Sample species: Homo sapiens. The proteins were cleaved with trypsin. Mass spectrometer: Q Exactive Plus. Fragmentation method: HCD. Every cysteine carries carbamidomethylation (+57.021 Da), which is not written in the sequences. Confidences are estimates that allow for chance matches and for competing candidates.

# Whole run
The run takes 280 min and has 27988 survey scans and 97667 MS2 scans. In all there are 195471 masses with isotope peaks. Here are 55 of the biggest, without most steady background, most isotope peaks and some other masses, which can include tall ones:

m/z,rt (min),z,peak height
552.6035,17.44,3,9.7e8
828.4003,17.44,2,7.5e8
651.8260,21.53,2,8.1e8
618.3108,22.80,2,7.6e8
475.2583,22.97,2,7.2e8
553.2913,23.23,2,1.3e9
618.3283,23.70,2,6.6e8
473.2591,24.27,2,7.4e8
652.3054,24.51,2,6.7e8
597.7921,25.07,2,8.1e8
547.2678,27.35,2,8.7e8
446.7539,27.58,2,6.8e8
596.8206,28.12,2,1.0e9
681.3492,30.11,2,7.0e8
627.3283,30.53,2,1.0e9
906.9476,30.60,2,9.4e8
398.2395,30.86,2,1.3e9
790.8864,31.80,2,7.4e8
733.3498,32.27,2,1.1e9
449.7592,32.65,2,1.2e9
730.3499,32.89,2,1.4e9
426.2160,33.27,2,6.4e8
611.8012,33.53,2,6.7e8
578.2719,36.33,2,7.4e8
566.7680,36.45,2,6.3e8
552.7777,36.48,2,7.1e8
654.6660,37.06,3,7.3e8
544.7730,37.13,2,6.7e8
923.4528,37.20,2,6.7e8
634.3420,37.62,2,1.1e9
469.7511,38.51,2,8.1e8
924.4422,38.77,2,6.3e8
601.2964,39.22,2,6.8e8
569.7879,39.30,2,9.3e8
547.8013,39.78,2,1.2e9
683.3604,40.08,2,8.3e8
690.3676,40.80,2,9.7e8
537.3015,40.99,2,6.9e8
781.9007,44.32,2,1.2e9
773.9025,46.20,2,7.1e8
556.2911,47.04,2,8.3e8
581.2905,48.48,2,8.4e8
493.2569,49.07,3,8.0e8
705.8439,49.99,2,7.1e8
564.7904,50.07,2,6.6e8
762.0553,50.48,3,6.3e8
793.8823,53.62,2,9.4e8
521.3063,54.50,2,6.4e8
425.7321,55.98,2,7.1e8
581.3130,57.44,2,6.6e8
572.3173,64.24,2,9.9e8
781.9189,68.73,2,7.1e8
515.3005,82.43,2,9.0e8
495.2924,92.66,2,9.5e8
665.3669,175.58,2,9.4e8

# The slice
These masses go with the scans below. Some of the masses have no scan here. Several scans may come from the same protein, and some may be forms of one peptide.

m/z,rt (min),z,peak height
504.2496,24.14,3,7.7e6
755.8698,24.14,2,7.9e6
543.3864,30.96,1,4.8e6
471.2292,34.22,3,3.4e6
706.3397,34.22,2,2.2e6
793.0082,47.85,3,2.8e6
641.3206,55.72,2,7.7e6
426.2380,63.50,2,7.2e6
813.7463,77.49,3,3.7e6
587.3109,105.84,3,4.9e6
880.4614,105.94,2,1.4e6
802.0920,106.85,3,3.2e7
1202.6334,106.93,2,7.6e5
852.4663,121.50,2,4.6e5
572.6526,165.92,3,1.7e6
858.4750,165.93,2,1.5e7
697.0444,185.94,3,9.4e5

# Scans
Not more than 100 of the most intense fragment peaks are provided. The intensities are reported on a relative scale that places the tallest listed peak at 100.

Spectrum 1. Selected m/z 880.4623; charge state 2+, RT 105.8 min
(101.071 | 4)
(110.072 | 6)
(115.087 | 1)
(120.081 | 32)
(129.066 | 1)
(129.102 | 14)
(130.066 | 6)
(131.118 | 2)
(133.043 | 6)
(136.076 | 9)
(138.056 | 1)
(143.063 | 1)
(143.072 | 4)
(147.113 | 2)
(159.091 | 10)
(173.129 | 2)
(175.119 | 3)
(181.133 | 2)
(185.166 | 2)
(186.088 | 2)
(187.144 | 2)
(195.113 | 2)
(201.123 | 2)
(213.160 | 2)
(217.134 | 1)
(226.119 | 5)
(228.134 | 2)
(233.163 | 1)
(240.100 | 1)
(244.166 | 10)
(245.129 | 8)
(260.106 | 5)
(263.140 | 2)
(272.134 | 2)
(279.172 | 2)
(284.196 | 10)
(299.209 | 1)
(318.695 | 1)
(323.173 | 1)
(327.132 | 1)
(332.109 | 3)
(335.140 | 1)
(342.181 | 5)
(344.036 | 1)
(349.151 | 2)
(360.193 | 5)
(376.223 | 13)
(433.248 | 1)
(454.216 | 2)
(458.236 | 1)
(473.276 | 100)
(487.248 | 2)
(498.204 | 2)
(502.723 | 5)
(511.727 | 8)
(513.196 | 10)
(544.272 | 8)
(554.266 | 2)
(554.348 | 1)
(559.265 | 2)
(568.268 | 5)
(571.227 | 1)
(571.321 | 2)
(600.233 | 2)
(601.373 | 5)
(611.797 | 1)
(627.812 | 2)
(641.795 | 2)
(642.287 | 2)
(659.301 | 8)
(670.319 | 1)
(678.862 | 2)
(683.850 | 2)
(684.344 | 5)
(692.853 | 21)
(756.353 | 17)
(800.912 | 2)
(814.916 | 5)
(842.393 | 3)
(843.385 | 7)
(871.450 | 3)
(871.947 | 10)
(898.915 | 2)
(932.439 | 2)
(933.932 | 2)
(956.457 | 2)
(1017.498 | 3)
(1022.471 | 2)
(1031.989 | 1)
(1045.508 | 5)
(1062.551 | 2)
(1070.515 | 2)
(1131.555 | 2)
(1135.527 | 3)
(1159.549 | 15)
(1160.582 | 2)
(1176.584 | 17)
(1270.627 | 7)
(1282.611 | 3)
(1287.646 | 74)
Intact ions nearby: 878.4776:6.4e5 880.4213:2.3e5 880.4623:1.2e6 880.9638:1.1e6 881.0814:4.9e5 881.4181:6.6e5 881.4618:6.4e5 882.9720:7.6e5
Possible identities: {"RDVSLGGCSLNKPPFL": "high, 99%"}
Annotated peaks:
- y2, 279.172
- y3, 376.223
- y4, 473.276
- y5, 601.373
- b2, 272.134
- b4, 458.236
- b5, 571.321
- b10, 1045.508
- b11, 1159.549
- b12, 1287.646
- b13++, 692.853
- b15++, 814.916
- b12-NH3, 1270.627
- b13-H2O++, 683.850
- b13-NH3++, 684.344
- a11, 1131.555
- p-H2O++, 871.450
- p-NH3++, 871.947
- internal SL-CO, 173.129
- internal PP, 195.113
- internal SL, 201.123
- internal PF-CO, 217.134
- internal LN, 228.134
- internal PF, 245.129
- internal PPF, 342.181
- Imm-F, 120.081
- Imm-C(cam), 133.043

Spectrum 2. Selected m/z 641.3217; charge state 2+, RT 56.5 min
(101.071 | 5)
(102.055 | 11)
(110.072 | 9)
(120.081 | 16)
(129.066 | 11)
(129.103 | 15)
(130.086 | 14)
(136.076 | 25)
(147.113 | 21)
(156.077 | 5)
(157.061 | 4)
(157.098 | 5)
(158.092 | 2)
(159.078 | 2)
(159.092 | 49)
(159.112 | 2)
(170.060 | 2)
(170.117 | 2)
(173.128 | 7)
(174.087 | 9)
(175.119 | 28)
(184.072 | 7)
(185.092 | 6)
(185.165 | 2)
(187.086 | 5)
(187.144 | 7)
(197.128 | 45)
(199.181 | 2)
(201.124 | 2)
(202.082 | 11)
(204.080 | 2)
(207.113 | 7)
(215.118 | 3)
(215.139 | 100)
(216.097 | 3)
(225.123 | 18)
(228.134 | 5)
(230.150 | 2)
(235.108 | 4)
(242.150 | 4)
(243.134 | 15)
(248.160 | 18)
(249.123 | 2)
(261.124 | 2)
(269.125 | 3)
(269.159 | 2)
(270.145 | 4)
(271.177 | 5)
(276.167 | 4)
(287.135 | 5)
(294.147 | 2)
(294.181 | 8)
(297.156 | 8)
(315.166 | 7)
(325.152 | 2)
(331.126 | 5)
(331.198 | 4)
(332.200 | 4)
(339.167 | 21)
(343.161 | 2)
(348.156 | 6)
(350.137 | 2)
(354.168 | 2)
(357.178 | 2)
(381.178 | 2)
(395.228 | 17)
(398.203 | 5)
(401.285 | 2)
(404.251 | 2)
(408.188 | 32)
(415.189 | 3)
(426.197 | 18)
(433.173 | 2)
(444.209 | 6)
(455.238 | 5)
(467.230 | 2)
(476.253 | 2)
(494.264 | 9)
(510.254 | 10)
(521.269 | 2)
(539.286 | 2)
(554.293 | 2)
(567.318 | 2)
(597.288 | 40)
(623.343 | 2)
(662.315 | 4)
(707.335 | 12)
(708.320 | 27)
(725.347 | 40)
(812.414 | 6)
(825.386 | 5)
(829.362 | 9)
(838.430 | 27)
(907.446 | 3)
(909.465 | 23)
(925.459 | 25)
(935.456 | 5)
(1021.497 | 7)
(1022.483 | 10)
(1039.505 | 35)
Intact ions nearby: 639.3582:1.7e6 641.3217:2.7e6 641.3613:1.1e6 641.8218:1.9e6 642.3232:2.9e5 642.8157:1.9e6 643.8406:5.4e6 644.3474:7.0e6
Possible identities: {"EINSLQSDFTK": "high, 99%"}
Annotated peaks:
- y1, 147.113
- y2, 248.160
- y3, 395.228
- y4, 510.254
- y5, 597.288
- y6, 725.347
- y7, 838.430
- y8, 925.459
- y9, 1039.505
- b2, 243.134
- b3, 357.178
- b4, 444.209
- y1-H2O, 129.103
- y1-NH3, 130.086
- y2-H2O, 230.150
- y6-H2O, 707.335
- y6-NH3, 708.320
- y6-H2O++, 354.168
- y8-H2O, 907.446
- y9-H2O, 1021.497
- y9-NH3, 1022.483
- b2-H2O, 225.123
- b3-H2O, 339.167
- b4-H2O, 426.197
- b5-H2O, 539.286
- a1, 102.055
- a2, 215.139
- internal SL-CO, 173.128
- internal NS-CO, 174.087
- internal NS-H2O, 184.072
- internal SL, 201.124
- internal NS, 202.082
- internal QS, 216.097
- internal IN, 228.134
- internal LQ, 242.150
- internal FT, 249.123
- internal INS-H2O, 297.156
- internal INS, 315.166
- internal QSD, 331.126
- internal SDF, 350.137
- Imm-Q, 101.071
- Imm-F, 120.081

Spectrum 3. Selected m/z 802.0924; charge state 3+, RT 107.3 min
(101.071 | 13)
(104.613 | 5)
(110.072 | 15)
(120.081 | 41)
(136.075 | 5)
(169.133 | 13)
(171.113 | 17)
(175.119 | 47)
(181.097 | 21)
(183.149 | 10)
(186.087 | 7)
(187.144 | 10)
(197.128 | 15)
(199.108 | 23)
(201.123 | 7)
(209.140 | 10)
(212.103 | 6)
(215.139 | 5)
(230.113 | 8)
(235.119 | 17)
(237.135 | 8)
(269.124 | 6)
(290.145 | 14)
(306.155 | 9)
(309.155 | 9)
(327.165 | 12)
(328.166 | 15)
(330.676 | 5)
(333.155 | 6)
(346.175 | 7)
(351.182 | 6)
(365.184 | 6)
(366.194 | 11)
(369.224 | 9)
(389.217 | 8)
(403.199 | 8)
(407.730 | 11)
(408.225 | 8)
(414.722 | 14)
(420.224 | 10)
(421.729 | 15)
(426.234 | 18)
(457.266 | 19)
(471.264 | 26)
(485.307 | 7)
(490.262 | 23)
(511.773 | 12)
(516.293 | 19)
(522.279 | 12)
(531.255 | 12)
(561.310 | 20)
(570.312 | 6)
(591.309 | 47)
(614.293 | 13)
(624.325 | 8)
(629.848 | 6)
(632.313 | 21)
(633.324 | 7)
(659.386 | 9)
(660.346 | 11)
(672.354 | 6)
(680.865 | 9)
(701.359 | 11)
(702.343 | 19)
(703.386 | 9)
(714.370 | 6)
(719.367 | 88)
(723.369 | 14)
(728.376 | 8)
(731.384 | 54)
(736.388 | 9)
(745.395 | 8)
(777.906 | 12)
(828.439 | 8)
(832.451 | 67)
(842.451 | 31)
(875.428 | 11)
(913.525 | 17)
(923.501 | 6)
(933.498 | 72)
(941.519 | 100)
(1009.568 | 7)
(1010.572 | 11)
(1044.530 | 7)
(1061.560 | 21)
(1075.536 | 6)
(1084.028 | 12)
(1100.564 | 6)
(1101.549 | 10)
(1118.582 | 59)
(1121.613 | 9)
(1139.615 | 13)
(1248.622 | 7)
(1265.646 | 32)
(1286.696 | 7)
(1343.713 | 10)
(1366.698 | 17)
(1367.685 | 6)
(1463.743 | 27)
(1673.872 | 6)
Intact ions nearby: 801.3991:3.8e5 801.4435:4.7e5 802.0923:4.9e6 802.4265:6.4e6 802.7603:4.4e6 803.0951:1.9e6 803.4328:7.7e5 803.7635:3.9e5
Possible identities: {"VPTQPHAPIPTFGQTIQTTVDR": "high, 99%"}
Annotated peaks:
- y1, 175.119
- y2, 290.145
- y3, 389.217
- y4, 490.262
- y5, 591.309
- y6, 719.367
- y7, 832.451
- y8, 933.498
- y9, 1061.560
- y10, 1118.582
- y11, 1265.646
- y11++, 633.324
- y12, 1366.698
- y13, 1463.743
- y15, 1673.872
- b2, 197.128
- b4, 426.234
- b6, 660.346
- b6++, 330.676
- b7, 731.384
- b7++, 366.194
- b8, 828.439
- b8++, 414.722
- b9, 941.519
- b9++, 471.264
- b11, 1139.615
- b11++, 570.312
- b12, 1286.696
- b13, 1343.713
- b13++, 672.354
- b14++, 736.388
- y6-H2O, 701.359
- y6-NH3, 702.343
- y6-H2O++, 351.182
- y9-NH3, 1044.530
- y9-H2O++, 522.279
- y10-H2O, 1100.564
- y10-NH3, 1101.549
- y11-NH3, 1248.622
- y11-H2O++, 624.325
- y13-H2O++, 723.369
- b4-H2O, 408.225
- b9-H2O, 923.501
- b11-H2O, 1121.613
- b11-H2O++, 561.310
- b15-H2O++, 777.906
- a2, 169.133
- a7, 703.386
- a9, 913.525
- internal PT-CO, 171.113
- internal PT-H2O, 181.097
- internal GQ, 186.087
- internal TI-CO, 187.144
- internal PT, 199.108
- internal TV, 201.123
- internal TQ-H2O, 212.103
- internal TI, 215.139
- internal TQ, 230.113
- internal PH, 235.119
- internal PHA, 306.155
- internal PTQ-H2O, 309.155
- internal PTQ, 327.165
- internal PTF-H2O, 328.166
- internal FGQ, 333.155
- internal PTF, 346.175
- internal PTFG, 403.199
- internal PHAPI, 516.293
- internal PTFGQ, 531.255
- internal PTQPHA, 632.313
- Imm-Q, 101.071
- Imm-H, 110.072
- Imm-F, 120.081

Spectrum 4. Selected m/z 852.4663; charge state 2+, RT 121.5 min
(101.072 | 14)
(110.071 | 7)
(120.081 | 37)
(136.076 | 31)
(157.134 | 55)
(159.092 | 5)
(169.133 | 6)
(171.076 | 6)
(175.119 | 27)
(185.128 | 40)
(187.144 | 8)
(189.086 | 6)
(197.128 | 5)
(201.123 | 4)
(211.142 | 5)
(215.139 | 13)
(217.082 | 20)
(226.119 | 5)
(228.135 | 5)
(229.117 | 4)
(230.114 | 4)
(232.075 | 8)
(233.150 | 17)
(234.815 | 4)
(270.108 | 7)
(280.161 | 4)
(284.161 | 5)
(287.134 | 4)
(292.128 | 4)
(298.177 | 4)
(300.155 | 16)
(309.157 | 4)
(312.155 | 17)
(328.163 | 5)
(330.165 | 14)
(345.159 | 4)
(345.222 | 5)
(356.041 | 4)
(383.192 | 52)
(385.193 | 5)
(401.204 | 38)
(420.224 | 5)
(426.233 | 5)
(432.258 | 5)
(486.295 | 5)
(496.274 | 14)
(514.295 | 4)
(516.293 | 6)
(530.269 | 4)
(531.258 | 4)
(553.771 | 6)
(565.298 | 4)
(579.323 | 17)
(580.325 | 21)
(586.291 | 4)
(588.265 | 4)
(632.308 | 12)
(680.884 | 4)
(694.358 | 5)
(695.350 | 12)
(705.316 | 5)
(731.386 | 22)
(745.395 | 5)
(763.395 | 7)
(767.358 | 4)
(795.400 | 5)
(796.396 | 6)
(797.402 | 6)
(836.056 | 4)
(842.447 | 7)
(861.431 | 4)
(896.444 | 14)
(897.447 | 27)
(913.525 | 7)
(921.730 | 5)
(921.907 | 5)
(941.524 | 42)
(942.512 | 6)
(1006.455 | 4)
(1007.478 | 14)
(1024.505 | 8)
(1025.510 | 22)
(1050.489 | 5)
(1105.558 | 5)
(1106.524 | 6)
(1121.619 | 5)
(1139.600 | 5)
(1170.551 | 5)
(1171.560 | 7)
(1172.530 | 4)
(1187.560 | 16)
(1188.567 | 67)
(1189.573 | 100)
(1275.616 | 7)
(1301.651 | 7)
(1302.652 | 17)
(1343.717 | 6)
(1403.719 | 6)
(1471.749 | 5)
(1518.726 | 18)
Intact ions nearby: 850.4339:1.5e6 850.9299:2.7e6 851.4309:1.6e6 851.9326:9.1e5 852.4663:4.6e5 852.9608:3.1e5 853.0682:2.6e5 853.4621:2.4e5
Against scan 3, the neutral mass is about 700.34 Da lighter. Recurring here: scan 3's b2, b4, b7, b9, b11 and b13. Moved by the same mass: that scan's y11 to 565.298 (y5 here), y13 to 763.395 (y7 here).
Possible identities: {"VPTQPHAPIPTFGQTI": "fairly high, 90%"}
Annotated peaks:
- y2, 233.150
- y5, 565.298
- y7, 763.395
- b2, 197.128
- b3, 298.177
- b4, 426.233
- b7, 731.386
- b9, 941.524
- b11, 1139.600
- b13, 1343.717
- b14, 1471.749
- y2-H2O, 215.139
- y4-NH3, 401.204
- y7-H2O, 745.395
- y13-NH3++, 695.350
- b3-H2O, 280.161
- b11-H2O, 1121.619
- a2, 169.133
- a9, 913.525
- internal GQT, 287.134
- internal PHAPI, 516.293
- internal PTFGQ, 531.258
- internal PTFGQT, 632.308
- Imm-Q, 101.072
- Imm-H, 110.071
- Imm-F, 120.081

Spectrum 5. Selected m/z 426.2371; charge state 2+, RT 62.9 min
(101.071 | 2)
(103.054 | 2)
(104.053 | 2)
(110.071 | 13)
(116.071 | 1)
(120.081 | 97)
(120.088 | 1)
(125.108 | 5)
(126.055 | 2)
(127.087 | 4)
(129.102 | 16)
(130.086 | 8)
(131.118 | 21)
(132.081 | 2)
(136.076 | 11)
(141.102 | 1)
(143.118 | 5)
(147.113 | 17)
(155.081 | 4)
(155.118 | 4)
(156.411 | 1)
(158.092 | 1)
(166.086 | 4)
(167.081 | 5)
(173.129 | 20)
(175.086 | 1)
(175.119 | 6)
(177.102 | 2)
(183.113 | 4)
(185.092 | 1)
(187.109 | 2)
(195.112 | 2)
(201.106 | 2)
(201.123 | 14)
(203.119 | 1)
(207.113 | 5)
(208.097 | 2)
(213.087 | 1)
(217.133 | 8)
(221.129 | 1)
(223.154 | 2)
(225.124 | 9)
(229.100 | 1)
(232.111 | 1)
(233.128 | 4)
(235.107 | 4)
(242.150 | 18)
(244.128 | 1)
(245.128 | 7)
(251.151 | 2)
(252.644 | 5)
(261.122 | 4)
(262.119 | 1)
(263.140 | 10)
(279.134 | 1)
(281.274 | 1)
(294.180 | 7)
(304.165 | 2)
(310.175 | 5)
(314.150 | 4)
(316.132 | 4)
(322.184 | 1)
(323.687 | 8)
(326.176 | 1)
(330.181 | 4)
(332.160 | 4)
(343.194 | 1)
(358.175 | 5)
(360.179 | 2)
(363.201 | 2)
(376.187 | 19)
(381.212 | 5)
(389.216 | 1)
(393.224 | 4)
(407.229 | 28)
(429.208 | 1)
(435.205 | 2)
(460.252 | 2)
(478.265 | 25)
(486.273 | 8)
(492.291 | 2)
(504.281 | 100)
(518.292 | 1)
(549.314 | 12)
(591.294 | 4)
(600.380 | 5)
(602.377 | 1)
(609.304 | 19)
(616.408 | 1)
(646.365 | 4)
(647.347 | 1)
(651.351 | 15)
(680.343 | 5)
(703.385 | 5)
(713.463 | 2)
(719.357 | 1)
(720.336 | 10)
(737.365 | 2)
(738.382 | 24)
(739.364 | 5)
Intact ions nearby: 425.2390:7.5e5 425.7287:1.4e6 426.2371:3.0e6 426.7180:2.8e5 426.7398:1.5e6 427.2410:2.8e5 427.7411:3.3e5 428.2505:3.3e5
Possible identities: {"LSFPPYK": "high, 99%"}
Annotated peaks:
- y1, 147.113
- y2, 310.175
- y3, 407.229
- y4, 504.281
- y4++, 252.644
- y5, 651.351
- y5++, 326.176
- y6, 738.382
- b2, 201.123
- y1-H2O, 129.102
- y1-NH3, 130.086
- y3-H2O, 389.216
- y4-H2O, 486.273
- b2-H2O, 183.113
- b3-H2O, 330.181
- a2, 173.129
- internal PP, 195.112
- internal SF-CO, 207.113
- internal FP-CO, 217.133
- internal PY-CO, 233.128
- internal SF, 235.107
- internal FP, 245.128
- internal PY, 261.122
- internal SFP-H2O, 314.150
- internal SFP, 332.160
- internal PPY, 358.175
- Imm-F, 120.081
- Imm-Y, 136.076

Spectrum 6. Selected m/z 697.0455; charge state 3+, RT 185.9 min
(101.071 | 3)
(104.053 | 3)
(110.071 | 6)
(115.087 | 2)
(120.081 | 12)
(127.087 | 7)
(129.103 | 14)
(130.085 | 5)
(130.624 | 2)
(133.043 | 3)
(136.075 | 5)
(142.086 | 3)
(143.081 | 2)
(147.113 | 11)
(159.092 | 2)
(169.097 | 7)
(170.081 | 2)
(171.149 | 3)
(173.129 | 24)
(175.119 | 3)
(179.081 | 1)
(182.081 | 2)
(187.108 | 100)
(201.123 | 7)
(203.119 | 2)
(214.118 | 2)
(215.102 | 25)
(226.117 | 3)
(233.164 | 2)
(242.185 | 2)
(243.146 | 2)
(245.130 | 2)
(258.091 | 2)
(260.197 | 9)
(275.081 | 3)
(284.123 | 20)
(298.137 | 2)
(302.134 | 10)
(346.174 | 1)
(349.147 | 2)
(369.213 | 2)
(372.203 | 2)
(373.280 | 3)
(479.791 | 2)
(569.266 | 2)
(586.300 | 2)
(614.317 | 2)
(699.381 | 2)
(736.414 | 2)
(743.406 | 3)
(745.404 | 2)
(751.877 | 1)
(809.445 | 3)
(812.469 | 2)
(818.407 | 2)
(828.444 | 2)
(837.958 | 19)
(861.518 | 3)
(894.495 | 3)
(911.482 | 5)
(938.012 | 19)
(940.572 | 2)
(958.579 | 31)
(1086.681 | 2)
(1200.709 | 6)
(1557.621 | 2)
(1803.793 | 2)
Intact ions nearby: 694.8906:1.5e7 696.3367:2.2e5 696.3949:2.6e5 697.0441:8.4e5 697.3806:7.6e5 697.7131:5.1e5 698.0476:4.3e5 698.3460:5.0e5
Possible identities: {"DVSLGGCSLNKPPFLMLLK": "high, 99%"}
Annotated peaks:
- y1, 147.113
- y2, 260.197
- y3, 373.280
- y7, 861.518
- y8, 958.579
- y8++, 479.791
- y9, 1086.681
- y10, 1200.709
- y14++, 809.445
- y15++, 837.958
- y16++, 894.495
- y17++, 938.012
- b2, 215.102
- b3, 302.134
- y1-H2O, 129.103
- y1-NH3, 130.085
- y2-H2O, 242.185
- b3-H2O, 284.123
- a2, 187.108
- internal SL-CO, 173.129
- internal SL, 201.123
- internal NK, 243.146
- internal PF, 245.130
- internal GGC, 275.081
- Imm-M, 104.053
- Imm-F, 120.081
- Imm-C(cam), 133.043

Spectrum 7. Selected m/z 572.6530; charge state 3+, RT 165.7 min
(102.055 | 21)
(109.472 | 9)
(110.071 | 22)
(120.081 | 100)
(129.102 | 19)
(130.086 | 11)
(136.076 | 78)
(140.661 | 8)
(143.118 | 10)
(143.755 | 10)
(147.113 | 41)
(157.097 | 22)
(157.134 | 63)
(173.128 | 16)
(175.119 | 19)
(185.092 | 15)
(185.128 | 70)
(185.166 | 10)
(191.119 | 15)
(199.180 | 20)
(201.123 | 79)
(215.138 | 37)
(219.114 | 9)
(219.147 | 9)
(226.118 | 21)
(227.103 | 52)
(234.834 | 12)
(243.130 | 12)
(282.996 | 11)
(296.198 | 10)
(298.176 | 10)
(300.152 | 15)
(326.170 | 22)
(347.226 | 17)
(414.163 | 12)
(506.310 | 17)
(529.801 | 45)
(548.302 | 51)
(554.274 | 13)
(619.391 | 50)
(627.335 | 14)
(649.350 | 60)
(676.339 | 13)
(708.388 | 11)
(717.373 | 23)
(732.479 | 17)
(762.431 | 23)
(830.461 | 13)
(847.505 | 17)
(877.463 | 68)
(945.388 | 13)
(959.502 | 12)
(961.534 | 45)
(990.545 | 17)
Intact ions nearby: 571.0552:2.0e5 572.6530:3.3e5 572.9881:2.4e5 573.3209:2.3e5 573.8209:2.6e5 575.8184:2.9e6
Possible identities: {"LSLSPEVLDLTSNSLK": "high, 99%"}
Annotated peaks:
- y1, 147.113
- y3, 347.226
- y5, 548.302
- y6, 649.350
- y7, 762.431
- y8, 877.463
- y9, 990.545
- b2, 201.123
- b6, 627.335
- y1-H2O, 129.102
- y1-NH3, 130.086
- b3-H2O, 296.198
- b7-H2O, 708.388
- a2, 173.128
- internal LSP, 298.176
- internal PEV, 326.170
- Imm-E, 102.055
Another precursor seems to contribute: SPNDLLALFR (2+, m/z 573.32): y1 175.119, b2 185.092, b4 414.163, y4 506.310, y5 619.391, y6 732.479, y7 847.505

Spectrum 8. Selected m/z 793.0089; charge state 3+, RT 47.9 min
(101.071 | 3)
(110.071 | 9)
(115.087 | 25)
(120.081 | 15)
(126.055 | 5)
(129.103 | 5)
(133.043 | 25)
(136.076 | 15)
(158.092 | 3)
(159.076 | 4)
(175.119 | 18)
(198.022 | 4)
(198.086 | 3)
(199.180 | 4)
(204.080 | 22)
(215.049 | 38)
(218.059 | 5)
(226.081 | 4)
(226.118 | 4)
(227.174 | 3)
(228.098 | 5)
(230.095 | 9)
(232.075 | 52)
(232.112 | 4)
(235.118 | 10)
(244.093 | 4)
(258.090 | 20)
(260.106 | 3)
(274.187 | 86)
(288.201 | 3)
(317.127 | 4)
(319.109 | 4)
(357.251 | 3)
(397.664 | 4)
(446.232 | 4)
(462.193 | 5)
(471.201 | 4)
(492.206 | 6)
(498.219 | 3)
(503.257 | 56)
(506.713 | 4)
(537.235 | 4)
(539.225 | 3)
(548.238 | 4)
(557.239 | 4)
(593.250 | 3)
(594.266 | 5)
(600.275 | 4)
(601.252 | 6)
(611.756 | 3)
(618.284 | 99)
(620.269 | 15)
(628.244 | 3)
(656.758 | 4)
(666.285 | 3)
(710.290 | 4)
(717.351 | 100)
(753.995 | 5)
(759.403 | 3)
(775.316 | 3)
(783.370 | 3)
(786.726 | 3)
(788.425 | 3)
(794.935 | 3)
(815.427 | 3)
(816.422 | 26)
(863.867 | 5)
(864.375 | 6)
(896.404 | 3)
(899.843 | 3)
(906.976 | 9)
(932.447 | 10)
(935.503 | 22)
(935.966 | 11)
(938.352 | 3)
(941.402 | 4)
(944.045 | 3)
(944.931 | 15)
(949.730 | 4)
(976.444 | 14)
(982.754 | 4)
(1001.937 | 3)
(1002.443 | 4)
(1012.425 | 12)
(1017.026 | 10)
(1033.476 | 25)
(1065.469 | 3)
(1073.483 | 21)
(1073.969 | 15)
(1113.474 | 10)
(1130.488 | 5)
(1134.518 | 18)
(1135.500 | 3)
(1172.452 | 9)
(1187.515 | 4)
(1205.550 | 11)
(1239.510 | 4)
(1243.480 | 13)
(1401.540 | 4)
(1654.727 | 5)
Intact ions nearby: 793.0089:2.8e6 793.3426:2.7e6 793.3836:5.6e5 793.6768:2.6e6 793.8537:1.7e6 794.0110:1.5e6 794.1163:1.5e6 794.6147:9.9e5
Possible identities: {"ACPCPHTNSFATGCVVN(deam)GGDVR": "high, 99%"}
Annotated peaks:
- y1, 175.119
- y2, 274.187
- y4, 446.232
- y5, 503.257
- y6, 618.284
- y7, 717.351
- y8, 816.422
- y9, 976.444
- y10, 1033.476
- y11, 1134.518
- y12, 1205.550
- y16, 1654.727
- y17++, 896.404
- y18++, 944.931
- y20++, 1073.483
- b2, 232.075
- b8, 938.352
- b10, 1172.452
- b11, 1243.480
- b13, 1401.540
- y1-NH3, 158.092
- y6-H2O, 600.275
- y6-NH3, 601.252
- y12-H2O++, 594.266
- a2, 204.080
- internal TG, 159.076
- internal GC, 218.059
- internal CP-CO, 230.095
- internal CV-CO, 232.112
- internal PH, 235.118
- internal CP, 258.090
- internal CV, 260.106
- internal GCV, 317.127
- internal PCPHT, 593.250
- Imm-H, 110.071
- Imm-F, 120.081
- Imm-C(cam), 133.043

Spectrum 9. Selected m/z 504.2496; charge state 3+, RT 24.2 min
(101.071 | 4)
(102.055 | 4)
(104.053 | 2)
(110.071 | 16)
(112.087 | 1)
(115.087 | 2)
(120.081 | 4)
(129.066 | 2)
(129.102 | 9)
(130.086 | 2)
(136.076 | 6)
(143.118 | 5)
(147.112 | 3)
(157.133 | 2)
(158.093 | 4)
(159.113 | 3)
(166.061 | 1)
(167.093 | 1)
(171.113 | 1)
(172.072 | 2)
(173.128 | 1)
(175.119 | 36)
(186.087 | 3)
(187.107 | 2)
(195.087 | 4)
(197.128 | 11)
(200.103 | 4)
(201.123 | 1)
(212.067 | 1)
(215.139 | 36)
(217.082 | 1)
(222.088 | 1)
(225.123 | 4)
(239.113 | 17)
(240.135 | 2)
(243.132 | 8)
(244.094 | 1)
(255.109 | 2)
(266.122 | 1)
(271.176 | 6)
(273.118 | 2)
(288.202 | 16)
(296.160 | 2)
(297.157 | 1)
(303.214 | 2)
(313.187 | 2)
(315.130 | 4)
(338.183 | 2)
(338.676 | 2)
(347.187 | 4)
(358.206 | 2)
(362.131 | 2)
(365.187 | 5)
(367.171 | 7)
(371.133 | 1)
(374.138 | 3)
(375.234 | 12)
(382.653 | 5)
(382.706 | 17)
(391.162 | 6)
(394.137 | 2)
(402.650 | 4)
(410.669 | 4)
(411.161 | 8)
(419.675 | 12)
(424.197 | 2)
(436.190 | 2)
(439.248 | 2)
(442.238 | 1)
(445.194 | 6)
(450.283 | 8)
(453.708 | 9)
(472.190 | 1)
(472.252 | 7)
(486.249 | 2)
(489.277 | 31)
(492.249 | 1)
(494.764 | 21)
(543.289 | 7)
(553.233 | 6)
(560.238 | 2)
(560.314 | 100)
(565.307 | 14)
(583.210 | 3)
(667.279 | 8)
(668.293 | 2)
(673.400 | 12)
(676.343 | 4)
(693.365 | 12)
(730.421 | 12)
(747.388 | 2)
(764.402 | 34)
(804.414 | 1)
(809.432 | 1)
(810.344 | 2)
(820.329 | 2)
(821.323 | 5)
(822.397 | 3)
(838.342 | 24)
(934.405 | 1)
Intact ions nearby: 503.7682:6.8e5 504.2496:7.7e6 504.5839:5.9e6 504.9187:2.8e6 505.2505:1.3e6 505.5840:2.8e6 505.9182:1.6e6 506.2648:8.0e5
Possible identities: {"THQGENNGLANSIR": "high, 99%"}
Annotated peaks:
- y1, 175.119
- y2, 288.202
- y3, 375.234
- y4, 489.277
- y5, 560.314
- y6, 673.400
- y7, 730.421
- b2, 239.113
- b3, 367.171
- b4, 424.197
- b5, 553.233
- b6, 667.279
- b7++, 391.162
- b8, 838.342
- b8++, 419.675
- y1-NH3, 158.093
- y2-NH3, 271.176
- y3-NH3, 358.206
- y4-NH3, 472.252
- y5-NH3, 543.289
- b7-NH3++, 382.653
- b8-H2O, 820.329
- b8-NH3, 821.323
- b8-H2O++, 410.669
- b8-NH3++, 411.161
- b9-NH3, 934.405
- b11-NH3++, 560.238
- a8, 810.344
- internal GL-CO, 143.118
- internal GL, 171.113
- internal NG, 172.072
- internal SI-CO, 173.128
- internal QG, 186.087
- internal SI, 201.123
- internal EN, 244.094
- internal ANS-H2O, 255.109
- internal HQ, 266.122
- internal ANS, 273.118
- internal QGE, 315.130
- Imm-Q, 101.071
- Imm-E, 102.055
- Imm-H, 110.071
- Imm-R-NH3, 112.087

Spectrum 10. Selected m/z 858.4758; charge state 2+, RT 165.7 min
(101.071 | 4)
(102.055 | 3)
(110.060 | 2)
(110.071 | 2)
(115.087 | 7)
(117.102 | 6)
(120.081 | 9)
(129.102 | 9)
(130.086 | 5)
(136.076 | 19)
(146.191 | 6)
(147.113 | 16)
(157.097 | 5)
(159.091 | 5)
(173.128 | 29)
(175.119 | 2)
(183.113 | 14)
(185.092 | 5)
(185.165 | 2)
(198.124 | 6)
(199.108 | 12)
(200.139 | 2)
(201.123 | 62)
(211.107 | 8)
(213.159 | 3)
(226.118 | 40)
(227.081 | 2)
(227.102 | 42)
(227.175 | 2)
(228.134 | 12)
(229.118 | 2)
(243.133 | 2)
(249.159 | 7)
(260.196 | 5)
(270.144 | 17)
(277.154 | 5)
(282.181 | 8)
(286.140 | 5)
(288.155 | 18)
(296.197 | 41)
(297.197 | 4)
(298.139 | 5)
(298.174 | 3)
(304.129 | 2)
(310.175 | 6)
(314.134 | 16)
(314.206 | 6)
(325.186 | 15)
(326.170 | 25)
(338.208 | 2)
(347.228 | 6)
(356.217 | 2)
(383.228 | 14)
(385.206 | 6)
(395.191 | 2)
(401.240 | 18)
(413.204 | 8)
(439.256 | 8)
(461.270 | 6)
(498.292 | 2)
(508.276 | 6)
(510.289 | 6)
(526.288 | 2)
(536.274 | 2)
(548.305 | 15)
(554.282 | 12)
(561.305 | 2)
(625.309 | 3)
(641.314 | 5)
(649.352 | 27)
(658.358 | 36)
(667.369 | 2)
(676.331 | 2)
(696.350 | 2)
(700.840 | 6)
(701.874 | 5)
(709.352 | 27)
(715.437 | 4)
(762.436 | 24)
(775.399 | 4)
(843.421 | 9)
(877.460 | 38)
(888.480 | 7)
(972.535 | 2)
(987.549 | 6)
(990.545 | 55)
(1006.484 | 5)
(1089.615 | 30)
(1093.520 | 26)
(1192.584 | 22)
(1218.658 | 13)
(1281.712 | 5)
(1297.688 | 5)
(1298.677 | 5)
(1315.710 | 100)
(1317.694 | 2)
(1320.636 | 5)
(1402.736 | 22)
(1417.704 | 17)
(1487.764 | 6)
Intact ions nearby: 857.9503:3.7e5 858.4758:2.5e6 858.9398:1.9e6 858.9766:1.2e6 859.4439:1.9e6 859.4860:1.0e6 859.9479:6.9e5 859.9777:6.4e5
Same neutral mass as scan 7, in a different charge state and at about the same time. The peaks in common include scan 7's b2, y1, y3, y5, y6, y7, y8 and y9.
Possible identities: {"LSLSPEVLDLTSNSLK": "high, 99%"}
Annotated peaks:
- y1, 147.113
- y2, 260.196
- y3, 347.228
- y4, 461.270
- y5, 548.305
- y6, 649.352
- y7, 762.436
- y8, 877.460
- y9, 990.545
- y10, 1089.615
- y11, 1218.658
- y12, 1315.710
- y12++, 658.358
- y13, 1402.736
- y13++, 701.874
- b2, 201.123
- b3, 314.206
- b4, 401.240
- b5, 498.292
- y1-H2O, 129.102
- y1-NH3, 130.086
- y9-H2O, 972.535
- y12-H2O, 1297.688
- y12-NH3, 1298.677
- b2-H2O, 183.113
- b3-H2O, 296.197
- b4-H2O, 383.228
- a2, 173.128
- internal SP-CO, 157.097
- internal SP, 185.092
- internal VL-CO, 185.165
- internal PE-CO, 199.108
- internal EV-H2O, 211.107
- internal VL, 213.159
- internal PE, 227.102
- internal EV, 229.118
- internal SLS-H2O, 270.144
- internal SLS, 288.155
- internal LSP, 298.174
- internal SPE, 314.134
- internal PEV, 326.170
- internal SLSP, 385.206
- internal SPEV, 413.204
- internal PEVL, 439.256
- internal PEVLD, 554.282
- internal PEVLDL, 667.369
- Imm-E, 102.055

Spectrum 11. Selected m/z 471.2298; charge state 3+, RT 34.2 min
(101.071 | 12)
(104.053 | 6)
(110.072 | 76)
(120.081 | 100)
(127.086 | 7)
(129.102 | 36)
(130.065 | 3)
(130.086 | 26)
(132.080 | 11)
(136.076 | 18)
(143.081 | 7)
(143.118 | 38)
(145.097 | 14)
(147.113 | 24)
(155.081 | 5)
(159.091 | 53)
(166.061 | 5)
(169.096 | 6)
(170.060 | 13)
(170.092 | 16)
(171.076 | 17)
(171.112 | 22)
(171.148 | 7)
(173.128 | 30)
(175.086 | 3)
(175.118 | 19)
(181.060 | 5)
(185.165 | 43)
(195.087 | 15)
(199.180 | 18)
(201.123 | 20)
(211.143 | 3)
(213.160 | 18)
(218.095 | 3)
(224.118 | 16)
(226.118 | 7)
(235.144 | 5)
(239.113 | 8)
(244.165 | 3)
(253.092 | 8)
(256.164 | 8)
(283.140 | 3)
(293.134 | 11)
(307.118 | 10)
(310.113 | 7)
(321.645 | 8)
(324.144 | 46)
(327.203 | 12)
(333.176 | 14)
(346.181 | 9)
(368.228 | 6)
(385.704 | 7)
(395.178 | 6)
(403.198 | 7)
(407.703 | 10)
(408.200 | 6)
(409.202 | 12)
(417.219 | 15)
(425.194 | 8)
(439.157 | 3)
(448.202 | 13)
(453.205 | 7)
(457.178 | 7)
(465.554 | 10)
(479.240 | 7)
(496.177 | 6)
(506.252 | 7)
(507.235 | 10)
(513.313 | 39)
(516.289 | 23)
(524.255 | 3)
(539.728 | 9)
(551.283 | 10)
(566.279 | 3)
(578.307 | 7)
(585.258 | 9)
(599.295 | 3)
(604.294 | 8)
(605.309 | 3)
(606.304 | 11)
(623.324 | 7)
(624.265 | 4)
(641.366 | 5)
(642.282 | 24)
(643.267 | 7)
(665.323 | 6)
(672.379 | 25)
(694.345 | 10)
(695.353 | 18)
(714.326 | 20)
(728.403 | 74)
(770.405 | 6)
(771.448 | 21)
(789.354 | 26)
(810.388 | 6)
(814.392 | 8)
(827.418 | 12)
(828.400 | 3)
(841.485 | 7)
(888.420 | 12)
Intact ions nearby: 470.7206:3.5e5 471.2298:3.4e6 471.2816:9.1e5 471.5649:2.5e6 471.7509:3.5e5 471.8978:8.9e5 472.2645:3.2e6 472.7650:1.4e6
Possible identities: {"WHTVVFGHDGEK": "high, 99%"}
Annotated peaks:
- y1, 147.113
- y3, 333.176
- y4, 448.202
- y5, 585.258
- y5++, 293.134
- y6, 642.282
- y6++, 321.645
- y7, 789.354
- y7++, 395.178
- y8, 888.420
- y11+++, 409.202
- b2, 324.144
- b3, 425.194
- b4, 524.255
- b5, 623.324
- b6++, 385.704
- b7, 827.418
- y1-H2O, 129.102
- y1-NH3, 130.086
- y11-H2O++, 604.294
- b4-H2O, 506.252
- p-NH3+++, 465.554
- internal GHD, 310.113
- internal HDGE, 439.157
- Imm-H, 110.072
- Imm-F, 120.081
- Imm-W, 159.091
Another precursor seems to contribute: AVVGVVAGGGR (2+, m/z 471.28): b2 171.112, y1 175.118, b4 327.203, y4 346.181, y5 417.219, y6 516.289, y8 672.379, y9 771.448

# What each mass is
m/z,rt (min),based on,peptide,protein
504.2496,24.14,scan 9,THQGENNGLANSIR,LAMA3
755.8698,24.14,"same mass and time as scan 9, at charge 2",THQGENNGLANSIR,LAMA3
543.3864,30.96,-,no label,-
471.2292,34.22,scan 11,WHTVVFGHDGEK,LAMA3
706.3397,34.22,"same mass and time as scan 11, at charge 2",WHTVVFGHDGEK,LAMA3
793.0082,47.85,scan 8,ACPCPHTNSFATGCVVN(deam)GGDVR,LAMA3
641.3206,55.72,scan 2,EINSLQSDFTK,LAMA3
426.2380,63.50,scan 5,LSFPPYK,LAMA3
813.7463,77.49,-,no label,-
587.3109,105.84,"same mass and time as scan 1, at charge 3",RDVSLGGCSLNKPPFL,LAMA3
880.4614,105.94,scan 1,RDVSLGGCSLNKPPFL,LAMA3
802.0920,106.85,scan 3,VPTQPHAPIPTFGQTIQTTVDR,LAMA3
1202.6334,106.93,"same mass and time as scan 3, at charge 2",VPTQPHAPIPTFGQTIQTTVDR,LAMA3
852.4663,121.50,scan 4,VPTQPHAPIPTFGQTI,LAMA3
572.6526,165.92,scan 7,LSLSPEVLDLTSNSLK,LAMA3
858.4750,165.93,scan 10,LSLSPEVLDLTSNSLK,LAMA3
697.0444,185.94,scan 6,DVSLGGCSLNKPPFLMLLK,LAMA3

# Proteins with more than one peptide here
- Scans 1, 2, 3, 4, 5, 6, 7, 8, 9, 10 and 11: 10 peptides of Laminin subunit alpha-3 (LAMA3, Q16787). These scans cover residues 1733-1754, 2012-2025, 2072-2082, 2553-2559, 2611-2632, 2904-2939 and 3068-3079 of its 3333 residues.